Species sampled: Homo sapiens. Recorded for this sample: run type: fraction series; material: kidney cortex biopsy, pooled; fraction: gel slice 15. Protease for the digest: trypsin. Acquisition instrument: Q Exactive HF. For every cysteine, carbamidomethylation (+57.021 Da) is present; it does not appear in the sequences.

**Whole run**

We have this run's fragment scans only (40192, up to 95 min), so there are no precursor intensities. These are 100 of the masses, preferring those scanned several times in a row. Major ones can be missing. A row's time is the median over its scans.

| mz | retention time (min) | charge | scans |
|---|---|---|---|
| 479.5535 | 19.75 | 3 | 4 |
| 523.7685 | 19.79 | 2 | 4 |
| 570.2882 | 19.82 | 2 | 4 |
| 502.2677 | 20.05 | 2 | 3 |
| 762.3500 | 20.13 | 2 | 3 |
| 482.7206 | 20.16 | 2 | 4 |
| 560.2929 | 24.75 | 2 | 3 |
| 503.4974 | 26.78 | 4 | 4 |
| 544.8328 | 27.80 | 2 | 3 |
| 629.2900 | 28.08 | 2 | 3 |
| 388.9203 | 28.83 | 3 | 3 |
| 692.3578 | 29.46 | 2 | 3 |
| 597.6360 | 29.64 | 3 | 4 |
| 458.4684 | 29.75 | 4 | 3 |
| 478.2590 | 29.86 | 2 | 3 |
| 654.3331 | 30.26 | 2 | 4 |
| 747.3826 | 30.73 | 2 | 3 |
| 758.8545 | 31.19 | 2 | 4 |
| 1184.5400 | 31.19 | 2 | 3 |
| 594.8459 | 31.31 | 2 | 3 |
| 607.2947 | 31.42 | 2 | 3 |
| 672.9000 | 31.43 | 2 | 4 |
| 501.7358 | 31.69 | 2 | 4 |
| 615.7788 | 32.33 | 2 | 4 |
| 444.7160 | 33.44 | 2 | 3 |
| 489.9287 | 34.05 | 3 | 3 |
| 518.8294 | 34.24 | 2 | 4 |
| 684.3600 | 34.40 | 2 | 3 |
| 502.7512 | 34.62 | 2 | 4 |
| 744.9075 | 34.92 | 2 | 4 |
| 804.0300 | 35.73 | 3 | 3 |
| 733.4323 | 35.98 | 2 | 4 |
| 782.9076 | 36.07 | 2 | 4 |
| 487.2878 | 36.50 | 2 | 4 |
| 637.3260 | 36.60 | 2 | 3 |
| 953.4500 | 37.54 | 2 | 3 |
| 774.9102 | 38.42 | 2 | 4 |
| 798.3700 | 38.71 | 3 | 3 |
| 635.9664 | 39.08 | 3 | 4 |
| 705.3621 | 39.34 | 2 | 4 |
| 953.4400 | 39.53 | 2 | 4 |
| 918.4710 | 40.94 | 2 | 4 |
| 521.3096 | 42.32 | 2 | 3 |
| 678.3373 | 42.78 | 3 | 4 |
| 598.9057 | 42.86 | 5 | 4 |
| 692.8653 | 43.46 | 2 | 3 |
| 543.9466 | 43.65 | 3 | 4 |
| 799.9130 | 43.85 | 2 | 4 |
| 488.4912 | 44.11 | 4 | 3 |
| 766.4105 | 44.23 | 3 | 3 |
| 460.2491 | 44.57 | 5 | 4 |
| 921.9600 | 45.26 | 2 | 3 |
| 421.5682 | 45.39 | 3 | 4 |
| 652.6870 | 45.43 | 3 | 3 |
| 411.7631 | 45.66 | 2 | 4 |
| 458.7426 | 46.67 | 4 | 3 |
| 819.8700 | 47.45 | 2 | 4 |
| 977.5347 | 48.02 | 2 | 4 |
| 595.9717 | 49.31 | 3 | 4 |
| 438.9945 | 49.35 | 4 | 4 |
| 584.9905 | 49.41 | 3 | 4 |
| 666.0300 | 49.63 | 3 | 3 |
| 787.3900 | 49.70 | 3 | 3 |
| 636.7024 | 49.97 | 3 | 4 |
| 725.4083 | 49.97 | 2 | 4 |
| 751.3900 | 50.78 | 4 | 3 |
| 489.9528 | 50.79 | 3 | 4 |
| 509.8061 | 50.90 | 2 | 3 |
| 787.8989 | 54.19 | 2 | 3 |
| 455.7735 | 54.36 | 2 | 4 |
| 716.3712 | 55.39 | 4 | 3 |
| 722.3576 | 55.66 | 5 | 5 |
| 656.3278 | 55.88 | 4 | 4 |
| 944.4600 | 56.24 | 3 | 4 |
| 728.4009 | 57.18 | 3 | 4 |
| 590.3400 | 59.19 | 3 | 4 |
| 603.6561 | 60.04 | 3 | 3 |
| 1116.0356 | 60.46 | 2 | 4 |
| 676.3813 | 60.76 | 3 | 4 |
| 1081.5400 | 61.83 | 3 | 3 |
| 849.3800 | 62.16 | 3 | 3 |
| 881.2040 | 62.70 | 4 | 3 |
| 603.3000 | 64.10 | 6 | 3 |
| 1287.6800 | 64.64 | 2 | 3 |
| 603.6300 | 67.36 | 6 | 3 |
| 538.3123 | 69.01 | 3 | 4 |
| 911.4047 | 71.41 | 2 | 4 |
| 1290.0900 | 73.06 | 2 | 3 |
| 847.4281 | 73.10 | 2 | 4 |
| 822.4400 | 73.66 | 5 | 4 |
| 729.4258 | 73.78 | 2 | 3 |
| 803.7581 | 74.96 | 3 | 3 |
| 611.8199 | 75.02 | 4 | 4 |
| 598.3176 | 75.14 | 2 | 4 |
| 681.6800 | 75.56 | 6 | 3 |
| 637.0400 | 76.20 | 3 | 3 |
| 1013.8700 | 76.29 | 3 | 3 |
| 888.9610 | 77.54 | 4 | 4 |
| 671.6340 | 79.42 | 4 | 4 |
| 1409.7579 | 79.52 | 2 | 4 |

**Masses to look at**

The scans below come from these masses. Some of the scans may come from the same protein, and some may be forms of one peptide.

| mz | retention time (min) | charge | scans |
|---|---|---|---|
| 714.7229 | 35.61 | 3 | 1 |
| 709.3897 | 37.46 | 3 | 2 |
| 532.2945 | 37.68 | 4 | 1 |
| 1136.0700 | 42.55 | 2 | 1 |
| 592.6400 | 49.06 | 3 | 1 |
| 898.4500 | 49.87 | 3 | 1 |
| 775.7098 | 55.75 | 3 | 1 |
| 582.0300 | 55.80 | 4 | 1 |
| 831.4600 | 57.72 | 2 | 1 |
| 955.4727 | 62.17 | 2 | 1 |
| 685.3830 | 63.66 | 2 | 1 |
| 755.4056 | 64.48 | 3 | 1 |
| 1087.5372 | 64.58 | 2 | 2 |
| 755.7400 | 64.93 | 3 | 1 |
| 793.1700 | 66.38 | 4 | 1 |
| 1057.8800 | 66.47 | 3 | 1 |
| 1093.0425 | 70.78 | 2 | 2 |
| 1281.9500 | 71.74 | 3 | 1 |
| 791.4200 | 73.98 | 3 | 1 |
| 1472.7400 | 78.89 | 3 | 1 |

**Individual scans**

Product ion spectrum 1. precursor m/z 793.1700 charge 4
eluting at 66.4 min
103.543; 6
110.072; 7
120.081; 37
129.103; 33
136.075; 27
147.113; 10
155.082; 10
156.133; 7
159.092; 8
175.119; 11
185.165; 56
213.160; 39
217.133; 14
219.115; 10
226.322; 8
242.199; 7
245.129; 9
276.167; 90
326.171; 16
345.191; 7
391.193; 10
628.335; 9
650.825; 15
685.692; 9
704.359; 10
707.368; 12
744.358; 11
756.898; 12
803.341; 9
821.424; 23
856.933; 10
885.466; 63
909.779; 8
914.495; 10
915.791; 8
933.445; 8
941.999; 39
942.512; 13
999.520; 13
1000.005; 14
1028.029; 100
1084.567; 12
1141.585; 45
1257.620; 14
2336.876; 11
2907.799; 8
Potential peptides: {"VLAGPFATMNLGDLGAEVIKVERPGAGDDTR": "90%"}
Protein: Succinyl-CoA:glutarate CoA-transferase (SUGCT, Q9HAC7)
Fragment matches:
1028.03 → y_20 2+
276.17 → y_2
885.47 → y_17 2+
185.17 → a_2
1141.59 → y_22 2+
213.16 → b_2
942.00 → y_18 2+
120.08 → imm F
821.42 → y_15 2+
650.83 → y_12 2+
217.13 → int. PF-CO
1257.62 → y_24 2+
999.52 → b_20 2+
1084.57 → y_21 2+
756.90 → y_14 2+
707.37 → y_13 2+
175.12 → y_1
155.08 → int. GP
391.19 → y_3
628.34 → y_18 3+
685.69 → y_20 3+
245.13 → int. PF

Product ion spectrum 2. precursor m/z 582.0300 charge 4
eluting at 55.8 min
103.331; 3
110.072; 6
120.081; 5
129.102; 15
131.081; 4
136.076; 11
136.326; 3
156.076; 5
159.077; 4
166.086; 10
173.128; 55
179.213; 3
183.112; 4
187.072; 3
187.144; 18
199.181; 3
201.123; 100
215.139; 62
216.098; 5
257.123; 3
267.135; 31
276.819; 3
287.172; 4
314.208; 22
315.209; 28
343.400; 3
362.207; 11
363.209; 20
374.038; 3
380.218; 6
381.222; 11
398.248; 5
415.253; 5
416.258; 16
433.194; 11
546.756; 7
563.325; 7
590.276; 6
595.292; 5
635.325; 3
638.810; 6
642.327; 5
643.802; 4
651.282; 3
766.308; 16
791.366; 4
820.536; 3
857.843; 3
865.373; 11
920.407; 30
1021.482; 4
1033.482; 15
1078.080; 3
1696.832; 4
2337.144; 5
Potential peptides: {"YDDRAIGELLSAGVVDQHETH": "90%"}
Protein: Succinyl-CoA:glutarate CoA-transferase (SUGCT, Q9HAC7)
Fragment matches:
920.41 → b_8
314.21 → int. LLS
766.31 → y_6
1033.48 → b_9
136.08 → imm Y
865.37 → y_7
433.19 → y_7 2+
546.76 → y_10 2+
590.28 → y_11 2+
110.07 → imm H
216.10 → int. SAG
398.25 → int. RAIG
156.08 → y_1
1021.48 → y_9
791.37 → b_7
651.28 → y_5
257.12 → y_2

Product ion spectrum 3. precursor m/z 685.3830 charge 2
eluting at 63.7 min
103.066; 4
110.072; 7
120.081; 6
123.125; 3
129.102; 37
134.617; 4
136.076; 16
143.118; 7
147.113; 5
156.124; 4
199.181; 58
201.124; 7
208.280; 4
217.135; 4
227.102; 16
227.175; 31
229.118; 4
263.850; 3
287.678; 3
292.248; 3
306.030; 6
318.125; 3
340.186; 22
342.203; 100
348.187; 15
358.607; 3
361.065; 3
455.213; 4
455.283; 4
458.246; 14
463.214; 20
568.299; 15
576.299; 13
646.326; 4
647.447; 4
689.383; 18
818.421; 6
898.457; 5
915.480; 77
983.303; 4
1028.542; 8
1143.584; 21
Potential peptides: {"ILDLPELIDNSK": "99%"}
Protein: Succinyl-CoA:glutarate CoA-transferase (SUGCT, Q9HAC7)
Fragment matches:
342.20 → b_3
915.48 → y_8
199.18 → a_2
129.10 → y_1-H2O
227.18 → b_2
340.19 → int. LPE
1143.58 → y_10
463.21 → y_4
689.38 → y_6
227.10 → int. PE
568.30 → int. PELID
348.19 → y_3
458.25 → y_8 2+
576.30 → y_5
1028.54 → y_9
201.12 → int. LD-CO
818.42 → y_7
898.46 → y_8-NH3
147.11 → y_1
455.21 → int. DLPE
229.12 → int. LD
455.28 → b_4

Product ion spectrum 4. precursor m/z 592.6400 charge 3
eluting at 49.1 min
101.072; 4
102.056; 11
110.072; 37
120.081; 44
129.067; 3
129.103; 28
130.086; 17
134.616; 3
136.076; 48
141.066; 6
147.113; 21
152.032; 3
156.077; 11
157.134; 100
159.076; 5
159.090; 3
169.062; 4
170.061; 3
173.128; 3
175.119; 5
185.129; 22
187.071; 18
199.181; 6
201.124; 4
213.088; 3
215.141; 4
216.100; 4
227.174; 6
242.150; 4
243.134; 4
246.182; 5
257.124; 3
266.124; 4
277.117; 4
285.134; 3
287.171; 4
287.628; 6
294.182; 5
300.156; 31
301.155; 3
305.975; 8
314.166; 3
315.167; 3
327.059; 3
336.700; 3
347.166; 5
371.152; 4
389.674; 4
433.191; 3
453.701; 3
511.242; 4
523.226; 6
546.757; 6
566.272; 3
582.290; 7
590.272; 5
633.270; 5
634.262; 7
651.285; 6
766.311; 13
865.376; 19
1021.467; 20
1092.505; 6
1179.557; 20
Relative to scan 2, the neutral mass is about 549.19 Da lighter. Recurring here: that scan's y_2, y_5, y_6, y_7, y_7 2+, y_9, y_10 2+ and y_11 2+.
Potential peptides: {"AIGELLSAGVVDQHETH": "90%"}
Protein: Succinyl-CoA:glutarate CoA-transferase (SUGCT, Q9HAC7)
Fragment matches:
157.13 → a_2
110.07 → imm H
300.16 → int. IGE
185.13 → b_2
1021.47 → y_9
865.38 → y_7
187.07 → int. GE
766.31 → y_6
102.06 → imm E
156.08 → y_1
634.26 → y_5-NH3
651.29 → y_5
199.18 → int. LL-CO
227.17 → int. LL
546.76 → y_10 2+
1092.51 → y_10
523.23 → y_4
141.07 → int. SA-H2O
633.27 → y_5-H2O
590.27 → y_11 2+
159.08 → int. SA
101.07 → imm Q
169.06 → int. GE-H2O
216.10 → int. SAG
201.12 → int. LS
243.13 → int. EL
511.24 → y_9 2+
242.15 → b_3
215.14 → int. EL-CO
266.12 → int. QH
315.17 → int. SAGV
257.12 → y_2
173.13 → int. LS-CO
433.19 → y_7 2+
129.07 → y_2 2+

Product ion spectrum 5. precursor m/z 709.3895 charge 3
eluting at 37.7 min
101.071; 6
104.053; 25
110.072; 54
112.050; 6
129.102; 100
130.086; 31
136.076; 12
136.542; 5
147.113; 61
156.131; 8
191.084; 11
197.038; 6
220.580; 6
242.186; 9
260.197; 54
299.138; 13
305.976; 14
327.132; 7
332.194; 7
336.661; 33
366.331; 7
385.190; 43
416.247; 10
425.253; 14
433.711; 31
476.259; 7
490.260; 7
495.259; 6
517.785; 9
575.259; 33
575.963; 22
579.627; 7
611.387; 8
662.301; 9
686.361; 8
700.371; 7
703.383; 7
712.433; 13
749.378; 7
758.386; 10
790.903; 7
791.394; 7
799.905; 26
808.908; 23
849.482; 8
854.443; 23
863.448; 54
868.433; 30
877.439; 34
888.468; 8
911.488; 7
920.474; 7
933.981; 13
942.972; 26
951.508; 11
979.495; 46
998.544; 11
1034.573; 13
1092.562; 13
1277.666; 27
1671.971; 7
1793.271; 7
Potential peptides: {"MSEARPPPLLGQHTTHILK": "99%"}
Protein: Succinyl-CoA:glutarate CoA-transferase (SUGCT, Q9HAC7)
Fragment matches:
129.10 → y_1-H2O
147.11 → y_1
260.20 → y_2
110.07 → imm H
979.50 → b_9
385.19 → b_7 2+
877.44 → b_16 2+
575.26 → b_5
336.66 → b_6 2+
130.09 → y_1-NH3
433.71 → b_8 2+
868.43 → b_16-H2O 2+
1277.67 → b_12
799.91 → b_15-H2O 2+
104.05 → imm M
808.91 → b_15 2+
425.25 → y_7 2+
712.43 → y_6
1034.57 → y_9
933.98 → b_17 2+
951.51 → a_9
191.08 → a_2
758.39 → b_14 2+
416.25 → y_7-H2O 2+
242.19 → y_2-H2O
517.79 → y_9 2+
849.48 → y_7
611.39 → y_5
749.38 → b_14-H2O 2+
703.38 → p-H2O 3+
490.26 → b_9 2+
101.07 → imm Q

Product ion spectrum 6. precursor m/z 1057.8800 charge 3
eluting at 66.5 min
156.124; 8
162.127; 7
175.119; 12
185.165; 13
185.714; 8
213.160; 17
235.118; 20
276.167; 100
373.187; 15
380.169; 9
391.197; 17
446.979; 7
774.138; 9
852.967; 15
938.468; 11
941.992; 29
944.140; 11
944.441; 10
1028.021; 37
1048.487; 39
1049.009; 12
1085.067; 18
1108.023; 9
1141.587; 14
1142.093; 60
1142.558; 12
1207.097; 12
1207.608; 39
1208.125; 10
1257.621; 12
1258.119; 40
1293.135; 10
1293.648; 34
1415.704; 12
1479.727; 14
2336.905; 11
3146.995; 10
Potential peptides: {"VLAGPFATMN[Deamidated]LGDLGAEVIKVERPGAGDDTR via the M+1 peak": "85%", "none of these": "15%"}
Protein: Succinyl-CoA:glutarate CoA-transferase (SUGCT, Q9HAC7)
Fragment matches:
276.17 → y_2
1142.09 → y_22 2+
1258.12 → y_24 2+
1207.61 → y_23 2+
1028.02 → y_20 2+
1293.65 → y_25 2+
941.99 → y_18 2+
213.16 → b_2
391.20 → y_3
373.19 → y_3-H2O
1479.73 → y_29 2+
185.17 → a_2
175.12 → y_1
1415.70 → y_27 2+
944.44 → y_9

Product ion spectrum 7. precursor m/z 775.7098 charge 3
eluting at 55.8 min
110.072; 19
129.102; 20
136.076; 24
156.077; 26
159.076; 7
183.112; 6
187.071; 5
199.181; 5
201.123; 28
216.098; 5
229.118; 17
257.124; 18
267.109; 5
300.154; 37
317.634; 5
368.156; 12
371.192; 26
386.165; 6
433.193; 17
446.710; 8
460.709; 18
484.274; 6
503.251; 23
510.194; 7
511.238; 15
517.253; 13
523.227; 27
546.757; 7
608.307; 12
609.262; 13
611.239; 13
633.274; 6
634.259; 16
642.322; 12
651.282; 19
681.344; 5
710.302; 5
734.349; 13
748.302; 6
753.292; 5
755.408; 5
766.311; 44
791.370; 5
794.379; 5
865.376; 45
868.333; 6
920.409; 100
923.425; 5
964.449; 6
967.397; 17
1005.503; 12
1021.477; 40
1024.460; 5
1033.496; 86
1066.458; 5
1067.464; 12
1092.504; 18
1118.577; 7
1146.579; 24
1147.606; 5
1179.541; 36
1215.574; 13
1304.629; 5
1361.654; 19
The same neutral mass as scan 2, at another charge and at about the same time. Recurring here: scan 2's y_1, y_2, y_5, y_6, y_7, y_7 2+, y_9 and y_10 2+.
Potential peptides: {"YDDRAIGELLSAGVVDQHETH": "99%"}
Protein: Succinyl-CoA:glutarate CoA-transferase (SUGCT, Q9HAC7)
Fragment matches:
920.41 → b_8
1033.50 → b_9
865.38 → y_7
766.31 → y_6
1021.48 → y_9
300.15 → int. IGE
1179.54 → y_11
201.12 → int. LS
523.23 → y_4
371.19 → int. AIGE
156.08 → y_1
1146.58 → b_10
136.08 → imm Y
651.28 → y_5
110.07 → imm H
1361.65 → b_13
257.12 → y_2
1092.50 → y_10
460.71 → b_8 2+
433.19 → y_7 2+
634.26 → y_5-NH3
511.24 → y_9 2+
734.35 → b_6
517.25 → b_9 2+
608.31 → b_11-H2O 2+
1005.50 → a_9
368.16 → y_3-H2O
159.08 → int. SA
546.76 → y_10 2+
510.19 → int. DQHE
1118.58 → a_10
633.27 → y_5-H2O
386.17 → y_3
183.11 → int. LS-H2O
748.30 → y_6-H2O
964.45 → y_8
267.11 → int. HE
791.37 → b_7
216.10 → int. SAG
681.34 → b_13 2+
187.07 → int. GE
1304.63 → b_12
317.63 → y_5-NH3 2+

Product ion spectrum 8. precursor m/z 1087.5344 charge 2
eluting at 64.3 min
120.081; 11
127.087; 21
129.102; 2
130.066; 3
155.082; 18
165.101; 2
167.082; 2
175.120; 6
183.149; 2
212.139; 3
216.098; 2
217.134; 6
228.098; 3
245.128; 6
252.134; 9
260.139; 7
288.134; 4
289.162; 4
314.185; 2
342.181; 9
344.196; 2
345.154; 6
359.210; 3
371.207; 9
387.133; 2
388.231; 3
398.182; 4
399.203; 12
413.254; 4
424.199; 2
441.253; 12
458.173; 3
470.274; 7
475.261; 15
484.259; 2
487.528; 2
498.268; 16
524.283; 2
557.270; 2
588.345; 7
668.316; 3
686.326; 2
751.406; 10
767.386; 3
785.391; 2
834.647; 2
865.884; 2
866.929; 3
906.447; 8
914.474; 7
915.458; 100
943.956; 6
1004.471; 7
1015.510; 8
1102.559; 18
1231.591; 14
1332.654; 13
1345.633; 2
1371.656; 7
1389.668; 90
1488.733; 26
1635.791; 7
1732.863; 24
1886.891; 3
Potential peptides: {"TWGPPFVGTESTYYLSVNR": "99%"}
Protein: Succinyl-CoA:glutarate CoA-transferase (SUGCT, Q9HAC7)
Fragment matches:
915.46 → y_16 2+
1389.67 → y_12
1488.73 → y_13
1732.86 → y_15
127.09 → int. GP-CO
1102.56 → y_9
155.08 → int. GP
498.27 → int. PPFVG
475.26 → y_4
1231.59 → y_10
1332.65 → y_11
399.20 → int. GPPF
120.08 → imm F
751.41 → y_6
252.13 → int. GPP
342.18 → int. PPF
371.21 → y_3-NH3
1015.51 → y_8
906.45 → y_16-H2O 2+
914.47 → y_7
1635.79 → y_14
260.14 → a_2
1371.66 → y_12-H2O
588.35 → y_5
217.13 → int. PF-CO
175.12 → y_1
245.13 → int. PF
345.15 → b_3
943.96 → y_17 2+
288.13 → b_2
289.16 → y_2
767.39 → b_7-H2O
866.93 → y_15 2+
668.32 → b_6-H2O
1886.89 → y_17
388.23 → y_3
424.20 → b_4-H2O
344.20 → int. PFV
686.33 → b_6
785.39 → b_7

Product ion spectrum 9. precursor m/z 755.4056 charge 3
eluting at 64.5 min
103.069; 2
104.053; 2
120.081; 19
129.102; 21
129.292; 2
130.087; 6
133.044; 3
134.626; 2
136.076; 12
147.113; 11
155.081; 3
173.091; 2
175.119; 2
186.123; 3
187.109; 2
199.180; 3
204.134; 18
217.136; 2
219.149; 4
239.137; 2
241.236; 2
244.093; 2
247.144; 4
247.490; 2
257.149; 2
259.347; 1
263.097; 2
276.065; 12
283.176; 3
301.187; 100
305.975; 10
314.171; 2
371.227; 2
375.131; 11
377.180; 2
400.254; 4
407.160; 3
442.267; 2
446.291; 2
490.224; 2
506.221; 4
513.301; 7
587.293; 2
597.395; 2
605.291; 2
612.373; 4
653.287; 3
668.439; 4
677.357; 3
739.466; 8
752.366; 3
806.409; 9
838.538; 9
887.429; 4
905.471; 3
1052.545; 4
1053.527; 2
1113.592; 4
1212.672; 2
Potential peptides: {"IIKELAAVCDVFVENYVPGK": "99%"}
Protein: Succinyl-CoA:glutarate CoA-transferase (SUGCT, Q9HAC7)
Fragment matches:
301.19 → y_3
129.10 → y_1-H2O
120.08 → imm F
204.13 → y_2
136.08 → imm Y
276.07 → int. CD
147.11 → y_1
375.13 → int. VCD
838.54 → b_8
806.41 → y_7
739.47 → b_7
130.09 → y_1-NH3
668.44 → b_6
219.15 → int. VF-CO
400.25 → y_4
247.14 → int. VF
506.22 → int. VENY
1052.55 → y_9
1113.59 → b_10
905.47 → y_8
199.18 → a_2
155.08 → int. PG
133.04 → imm C(cam)
283.18 → y_3-H2O
677.36 → y_6
186.12 → y_2-H2O
1212.67 → b_11
377.18 → int. NYV
442.27 → int. KELA
244.09 → int. EN
597.40 → b_5
371.23 → int. IKE
314.17 → int. ELA
187.11 → y_2-NH3

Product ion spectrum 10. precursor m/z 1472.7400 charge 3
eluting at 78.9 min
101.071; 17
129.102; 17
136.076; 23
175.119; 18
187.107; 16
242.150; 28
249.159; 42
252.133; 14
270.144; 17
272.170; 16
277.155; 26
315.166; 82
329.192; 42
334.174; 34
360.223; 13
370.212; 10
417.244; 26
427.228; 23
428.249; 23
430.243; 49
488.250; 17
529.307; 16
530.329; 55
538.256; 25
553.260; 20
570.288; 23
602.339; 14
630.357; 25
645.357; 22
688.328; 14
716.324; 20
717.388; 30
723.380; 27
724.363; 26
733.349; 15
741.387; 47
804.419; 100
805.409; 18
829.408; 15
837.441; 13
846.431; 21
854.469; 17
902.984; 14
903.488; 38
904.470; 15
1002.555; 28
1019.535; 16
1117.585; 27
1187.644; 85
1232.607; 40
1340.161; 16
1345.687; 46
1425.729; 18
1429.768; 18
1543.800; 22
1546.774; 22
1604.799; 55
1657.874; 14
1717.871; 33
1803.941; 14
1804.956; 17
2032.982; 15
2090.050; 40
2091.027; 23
Potential peptides: {"SITPLESEIIIDDGQFGIHN[Deamidated]GVETLDSGWLTCQTEIRLR via the M+2 peak": "25%", "SITPLESEIIIDDGQFGIHNGVETLDSGWLTCQTEIRLR via the M+3 peak": "15%", "none of these": "60%"}
Deamidation and a 13C precursor both add about 1 Da.
Protein: Glycerophosphocholine phosphodiesterase GPCPD1 (GPCPD1, Q9NPB8), if the peptide is right
Fragment matches for the leading candidate:
1117.59 → y_19 2+
645.36 → y_10 2+
175.12 → y_1
101.07 → imm Q

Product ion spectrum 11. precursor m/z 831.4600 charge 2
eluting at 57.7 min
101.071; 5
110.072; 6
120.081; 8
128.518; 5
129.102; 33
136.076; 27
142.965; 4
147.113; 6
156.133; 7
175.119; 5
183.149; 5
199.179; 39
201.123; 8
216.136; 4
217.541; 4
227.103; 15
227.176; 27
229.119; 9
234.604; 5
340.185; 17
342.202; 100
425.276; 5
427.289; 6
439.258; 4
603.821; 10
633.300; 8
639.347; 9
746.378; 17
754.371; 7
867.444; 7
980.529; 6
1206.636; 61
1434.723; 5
Potential peptides: {"ILDLPELIDNSKYK via the M+1 peak": "99%"}
Protein: Succinyl-CoA:glutarate CoA-transferase (SUGCT, Q9HAC7)
Fragment matches:
342.20 → b_3
1206.64 → y_10
199.18 → a_2
129.10 → y_1-H2O
227.18 → b_2
136.08 → imm Y
340.19 → int. LPE
227.10 → int. PE
603.82 → y_10 2+
229.12 → int. LD
639.35 → y_5
201.12 → int. LD-CO
867.44 → y_7
754.37 → y_6
147.11 → y_1
980.53 → y_8
439.26 → int. LDLP
216.14 → int. SK

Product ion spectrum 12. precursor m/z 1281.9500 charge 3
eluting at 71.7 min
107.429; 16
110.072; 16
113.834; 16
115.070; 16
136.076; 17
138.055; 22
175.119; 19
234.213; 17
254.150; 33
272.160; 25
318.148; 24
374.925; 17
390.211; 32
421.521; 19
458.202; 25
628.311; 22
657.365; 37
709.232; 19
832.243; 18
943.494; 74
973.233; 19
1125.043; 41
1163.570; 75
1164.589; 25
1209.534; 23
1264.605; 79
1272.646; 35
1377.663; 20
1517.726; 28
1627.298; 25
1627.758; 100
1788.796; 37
Potential peptides: {"LSAM[Oxidation]GLGYEDIDEIAPHIIYCSITGYGQTGPISQR via the M+2 peak": "55%", "none of these": "45%"}
Protein: Succinyl-CoA:glutarate CoA-transferase (SUGCT, Q9HAC7), if the peptide is right
Fragment matches:
1264.61 → y_12
1163.57 → y_11
943.49 → y_9
657.37 → y_6
1272.65 → y_23-NH3 2+
254.15 → b_3-H2O
390.21 → y_3
458.20 → b_5-H2O
1627.30 → y_29 2+
272.16 → b_3
318.15 → int. M[Oxidation]GL
628.31 → b_7-H2O
175.12 → y_1
136.08 → imm Y
110.07 → imm H

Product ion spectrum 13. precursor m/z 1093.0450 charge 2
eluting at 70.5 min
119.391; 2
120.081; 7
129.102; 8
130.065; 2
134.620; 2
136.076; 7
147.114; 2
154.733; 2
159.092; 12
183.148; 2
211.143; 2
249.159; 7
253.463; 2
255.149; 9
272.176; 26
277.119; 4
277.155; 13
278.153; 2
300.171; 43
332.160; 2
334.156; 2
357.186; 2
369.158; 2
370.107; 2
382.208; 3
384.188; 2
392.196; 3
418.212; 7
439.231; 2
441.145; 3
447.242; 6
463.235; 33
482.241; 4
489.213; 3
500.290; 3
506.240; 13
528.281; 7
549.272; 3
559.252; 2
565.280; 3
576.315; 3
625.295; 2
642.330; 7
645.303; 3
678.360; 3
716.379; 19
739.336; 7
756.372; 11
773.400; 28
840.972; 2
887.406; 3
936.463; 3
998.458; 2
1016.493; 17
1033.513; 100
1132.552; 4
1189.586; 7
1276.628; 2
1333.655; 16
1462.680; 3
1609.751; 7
Potential peptides: {"WLYLFEGSGVPYGPINNMK": "99%"}
Protein: Succinyl-CoA:glutarate CoA-transferase (SUGCT, Q9HAC7)
Fragment matches:
1033.51 → y_9
300.17 → b_2
463.24 → b_3
773.40 → y_7
272.18 → a_2
716.38 → y_6
1016.49 → y_9-NH3
1333.66 → y_13
506.24 → y_4
277.16 → int. LY
159.09 → imm W
756.37 → y_7-NH3
129.10 → y_1-H2O
120.08 → imm F
249.16 → int. LY-CO
136.08 → imm Y
1609.75 → y_15
528.28 → int. PYGPI
1189.59 → y_11
277.12 → int. FE
489.21 → y_4-NH3
392.20 → y_3
1462.68 → y_14
576.32 → b_4
936.46 → y_8
382.21 → int. GPIN
1276.63 → y_12
147.11 → y_1
439.23 → int. PINN
278.15 → y_2
183.15 → int. PI-CO
211.14 → int. PI

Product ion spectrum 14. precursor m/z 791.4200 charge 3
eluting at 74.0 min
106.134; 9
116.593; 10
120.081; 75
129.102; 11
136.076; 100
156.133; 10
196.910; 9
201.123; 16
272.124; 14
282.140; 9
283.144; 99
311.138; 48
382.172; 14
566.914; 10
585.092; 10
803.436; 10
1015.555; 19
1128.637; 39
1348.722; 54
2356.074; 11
Potential peptides: {"FYAAEVASAIGYLHSLNIIYR via the M+1 peak": "90%"}
Protein: Serine/threonine-protein kinase Sgk2 (SGK2, Q9HBY8)
Fragment matches:
136.08 → imm Y
283.14 → a_2
120.08 → imm F
1348.72 → y_11
311.14 → b_2
1128.64 → y_9
1015.56 → y_8
382.17 → b_3

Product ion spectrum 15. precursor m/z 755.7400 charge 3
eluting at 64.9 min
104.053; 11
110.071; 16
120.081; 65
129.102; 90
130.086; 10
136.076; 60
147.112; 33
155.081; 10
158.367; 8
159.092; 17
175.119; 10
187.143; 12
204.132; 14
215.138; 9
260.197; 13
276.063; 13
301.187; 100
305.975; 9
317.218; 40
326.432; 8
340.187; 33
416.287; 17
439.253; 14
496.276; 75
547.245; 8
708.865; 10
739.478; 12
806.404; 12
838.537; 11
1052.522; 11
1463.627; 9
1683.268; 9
Potential peptides: {"IIKELAAVCDVFVENYVPGK via the M+1 peak": "90%"}
Protein: Succinyl-CoA:glutarate CoA-transferase (SUGCT, Q9HAC7)
Fragment matches:
301.19 → y_3
129.10 → y_1-H2O
120.08 → imm F
136.08 → imm Y
147.11 → y_1
204.13 → y_2
276.06 → int. CD
806.40 → y_7
739.48 → b_7
1052.52 → y_9
838.54 → b_8
155.08 → int. PG
130.09 → y_1-NH3

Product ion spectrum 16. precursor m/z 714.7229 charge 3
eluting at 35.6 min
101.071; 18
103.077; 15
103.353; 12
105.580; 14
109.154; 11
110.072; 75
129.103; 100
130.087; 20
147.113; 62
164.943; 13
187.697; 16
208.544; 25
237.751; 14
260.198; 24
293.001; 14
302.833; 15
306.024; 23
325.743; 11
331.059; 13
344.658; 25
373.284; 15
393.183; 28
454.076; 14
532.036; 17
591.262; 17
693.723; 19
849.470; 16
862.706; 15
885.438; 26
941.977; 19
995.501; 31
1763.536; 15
Against scan 5, this peptide measures about 16.00 Da heavier. Recurring here: that scan's y_1 and y_2. Moved by the same mass, divided by the ion's charge: scan 5's b_5 to 591.26, b_6 2+ to 344.66, b_7 2+ to 393.18, b_9 to 995.50, b_16 2+ to 885.44.
Potential peptides: {"M[Oxidation]SEARPPPLLGQHTTHILK": "90%"}
Protein: Succinyl-CoA:glutarate CoA-transferase (SUGCT, Q9HAC7)
Fragment matches:
129.10 → y_1-H2O
110.07 → imm H
147.11 → y_1
995.50 → b_9
393.18 → b_7 2+
885.44 → b_16 2+
344.66 → b_6 2+
260.20 → y_2
130.09 → y_1-NH3
941.98 → b_17 2+
101.07 → imm Q
591.26 → b_5
373.28 → y_3

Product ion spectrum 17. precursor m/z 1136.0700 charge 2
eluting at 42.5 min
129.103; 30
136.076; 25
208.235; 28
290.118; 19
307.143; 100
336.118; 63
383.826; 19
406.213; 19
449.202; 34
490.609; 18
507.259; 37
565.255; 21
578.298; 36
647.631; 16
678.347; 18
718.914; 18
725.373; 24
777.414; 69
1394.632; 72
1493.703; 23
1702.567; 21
Potential peptides: {"TKDGYIVVGAGNNQQFATVCK via the M+1 peak": "90%"}
Protein: Succinyl-CoA:glutarate CoA-transferase (SUGCT, Q9HAC7)
Fragment matches:
307.14 → y_2
1394.63 → y_13
777.41 → b_7
336.12 → int. DGY
507.26 → y_4
578.30 → y_5
449.20 → int. DGYI
129.10 → y_1-H2O
136.08 → imm Y
725.37 → y_6
1493.70 → y_14
565.26 → b_5
290.12 → y_2-NH3
406.21 → y_3
678.35 → b_6

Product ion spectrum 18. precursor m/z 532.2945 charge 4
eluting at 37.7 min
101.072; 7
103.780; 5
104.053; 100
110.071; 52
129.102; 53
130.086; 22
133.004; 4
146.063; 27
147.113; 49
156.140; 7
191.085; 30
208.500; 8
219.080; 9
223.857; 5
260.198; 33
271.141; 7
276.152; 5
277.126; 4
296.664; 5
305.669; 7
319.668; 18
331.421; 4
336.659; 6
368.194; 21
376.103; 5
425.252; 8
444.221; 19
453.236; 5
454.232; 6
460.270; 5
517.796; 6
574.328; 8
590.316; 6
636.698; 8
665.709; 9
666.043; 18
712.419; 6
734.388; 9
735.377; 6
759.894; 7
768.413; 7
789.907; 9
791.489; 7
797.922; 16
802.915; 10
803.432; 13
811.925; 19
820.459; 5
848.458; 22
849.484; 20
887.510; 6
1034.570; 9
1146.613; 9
The same neutral mass as scan 5, in a different charge state and at about the same time. Recurring here: scan 5's b_6 2+, y_1, y_2, y_7, y_7 2+, y_9 and y_9 2+.
Potential peptides: {"MSEARPPPLLGQHTTHILK": "90%"}
Protein: Succinyl-CoA:glutarate CoA-transferase (SUGCT, Q9HAC7)
Fragment matches:
104.05 → imm M
129.10 → y_1-H2O
110.07 → imm H
147.11 → y_1
260.20 → y_2
191.09 → a_2
130.09 → y_1-NH3
849.48 → y_7
444.22 → int. SEAR
666.04 → y_18 3+ isotope
219.08 → b_2
1034.57 → y_9
665.71 → y_18 3+
425.25 → y_7 2+
574.33 → y_10 2+
636.70 → y_17 3+
101.07 → imm Q
336.66 → b_6 2+
517.80 → y_9 2+

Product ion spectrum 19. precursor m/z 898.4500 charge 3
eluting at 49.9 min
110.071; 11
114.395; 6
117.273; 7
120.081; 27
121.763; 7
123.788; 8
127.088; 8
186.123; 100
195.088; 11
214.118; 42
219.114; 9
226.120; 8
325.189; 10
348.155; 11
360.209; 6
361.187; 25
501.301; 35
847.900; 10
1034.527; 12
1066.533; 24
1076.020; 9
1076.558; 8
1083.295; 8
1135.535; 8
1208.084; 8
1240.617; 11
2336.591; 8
Potential peptides: {"NVFAEPQVLHNGLVM[Oxidation]EMEHPTVGK via the M+1 peak": "35%", "NVFAEPQVLHNGLVMEM[Oxidation]EHPTVGK via the M+1 peak": "25%", "none of these": "40%"}
Same sequence; the site is what is uncertain.
Protein: Succinyl-CoA:glutarate CoA-transferase (SUGCT, Q9HAC7), if the peptide is right
Fragment matches for the leading candidate:
186.12 → a_2
214.12 → b_2
501.30 → y_5
120.08 → imm F
361.19 → b_3
1066.53 → y_19 2+
1034.53 → y_19-CH4SO 2+
110.07 → imm H
348.16 → int. FAE
847.90 → y_15 2+
219.11 → int. FA
226.12 → int. PQ

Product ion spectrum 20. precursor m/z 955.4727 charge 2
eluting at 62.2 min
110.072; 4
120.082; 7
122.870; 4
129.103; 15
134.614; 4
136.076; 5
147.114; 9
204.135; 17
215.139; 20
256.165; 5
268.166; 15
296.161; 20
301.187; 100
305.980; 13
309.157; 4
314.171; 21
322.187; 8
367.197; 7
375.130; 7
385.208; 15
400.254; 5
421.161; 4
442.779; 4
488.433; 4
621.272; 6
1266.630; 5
Compared with scan 9, this peptide measures about 354.26 Da lighter. Shared peaks include that scan's y_1, y_2, y_3 and y_4. Shifted by that mass: scan 9's b_6 to 314.17 (b_3 here), b_7 to 385.21 (b_4 here).
Potential peptides: {"ELAAVCDVFVENYVPGK": "90%"}
Protein: Succinyl-CoA:glutarate CoA-transferase (SUGCT, Q9HAC7)
Fragment matches:
301.19 → y_3
314.17 → b_3
215.14 → a_2
296.16 → b_3-H2O
204.14 → y_2
385.21 → b_4
129.10 → y_1-H2O
147.11 → y_1
375.13 → int. VCD
367.20 → b_4-H2O
120.08 → imm F
136.08 → imm Y
400.25 → y_4
1266.63 → y_11
256.17 → int. LAA

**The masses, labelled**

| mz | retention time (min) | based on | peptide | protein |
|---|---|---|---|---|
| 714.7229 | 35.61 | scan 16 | M[Oxidation]SEARPPPLLGQHTTHILK | SUGCT |
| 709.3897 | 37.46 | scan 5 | MSEARPPPLLGQHTTHILK | SUGCT |
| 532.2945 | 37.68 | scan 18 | MSEARPPPLLGQHTTHILK | SUGCT |
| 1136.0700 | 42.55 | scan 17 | TKDGYIVVGAGNNQQFATVCK via the M+1 peak | SUGCT |
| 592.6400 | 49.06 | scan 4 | AIGELLSAGVVDQHETH | SUGCT |
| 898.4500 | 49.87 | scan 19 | NVFAEPQVLHNGLVM[Oxidation]EMEHPTVGK via the M+1 peak (only a guess) | SUGCT, if the peptide is right |
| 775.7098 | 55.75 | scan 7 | YDDRAIGELLSAGVVDQHETH | SUGCT |
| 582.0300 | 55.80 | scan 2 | YDDRAIGELLSAGVVDQHETH | SUGCT |
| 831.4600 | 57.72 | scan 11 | ILDLPELIDNSKYK via the M+1 peak | SUGCT |
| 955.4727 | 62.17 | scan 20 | ELAAVCDVFVENYVPGK | SUGCT |
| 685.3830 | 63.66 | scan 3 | ILDLPELIDNSK | SUGCT |
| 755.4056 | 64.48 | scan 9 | IIKELAAVCDVFVENYVPGK | SUGCT |
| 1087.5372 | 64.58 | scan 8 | TWGPPFVGTESTYYLSVNR | SUGCT |
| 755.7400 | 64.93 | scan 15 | IIKELAAVCDVFVENYVPGK via the M+1 peak | SUGCT |
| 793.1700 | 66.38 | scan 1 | VLAGPFATMNLGDLGAEVIKVERPGAGDDTR | SUGCT |
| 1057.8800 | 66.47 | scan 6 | VLAGPFATMN[Deamidated]LGDLGAEVIKVERPGAGDDTR via the M+1 peak | SUGCT |
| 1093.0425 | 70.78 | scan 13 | WLYLFEGSGVPYGPINNMK | SUGCT |
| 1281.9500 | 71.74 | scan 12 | LSAM[Oxidation]GLGYEDIDEIAPHIIYCSITGYGQTGPISQR via the M+2 peak (uncertain) | SUGCT, if the peptide is right |
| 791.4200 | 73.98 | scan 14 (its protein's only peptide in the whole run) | FYAAEVASAIGYLHSLNIIYR via the M+1 peak | SGK2 (rests on one peptide) |
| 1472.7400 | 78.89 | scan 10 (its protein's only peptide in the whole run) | SITPLESEIIIDDGQFGIHN[Deamidated]GVETLDSGWLTCQTEIRLR via the M+2 peak (only a guess) | GPCPD1, if the peptide is right (rests on one peptide) |

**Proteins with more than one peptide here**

- Scans 1, 2, 3, 4, 5, 6, 7, 8, 9, 11, 13, 15, 16, 17, 18 and 20: 11 peptides of Succinyl-CoA:glutarate CoA-transferase (SUGCT, Q9HAC7). These scans cover residues 52-101, 118-137, 276-310, 338-356, 395-413 and 418-438 of its 438 residues. Scans 12 and 19 may belong here too.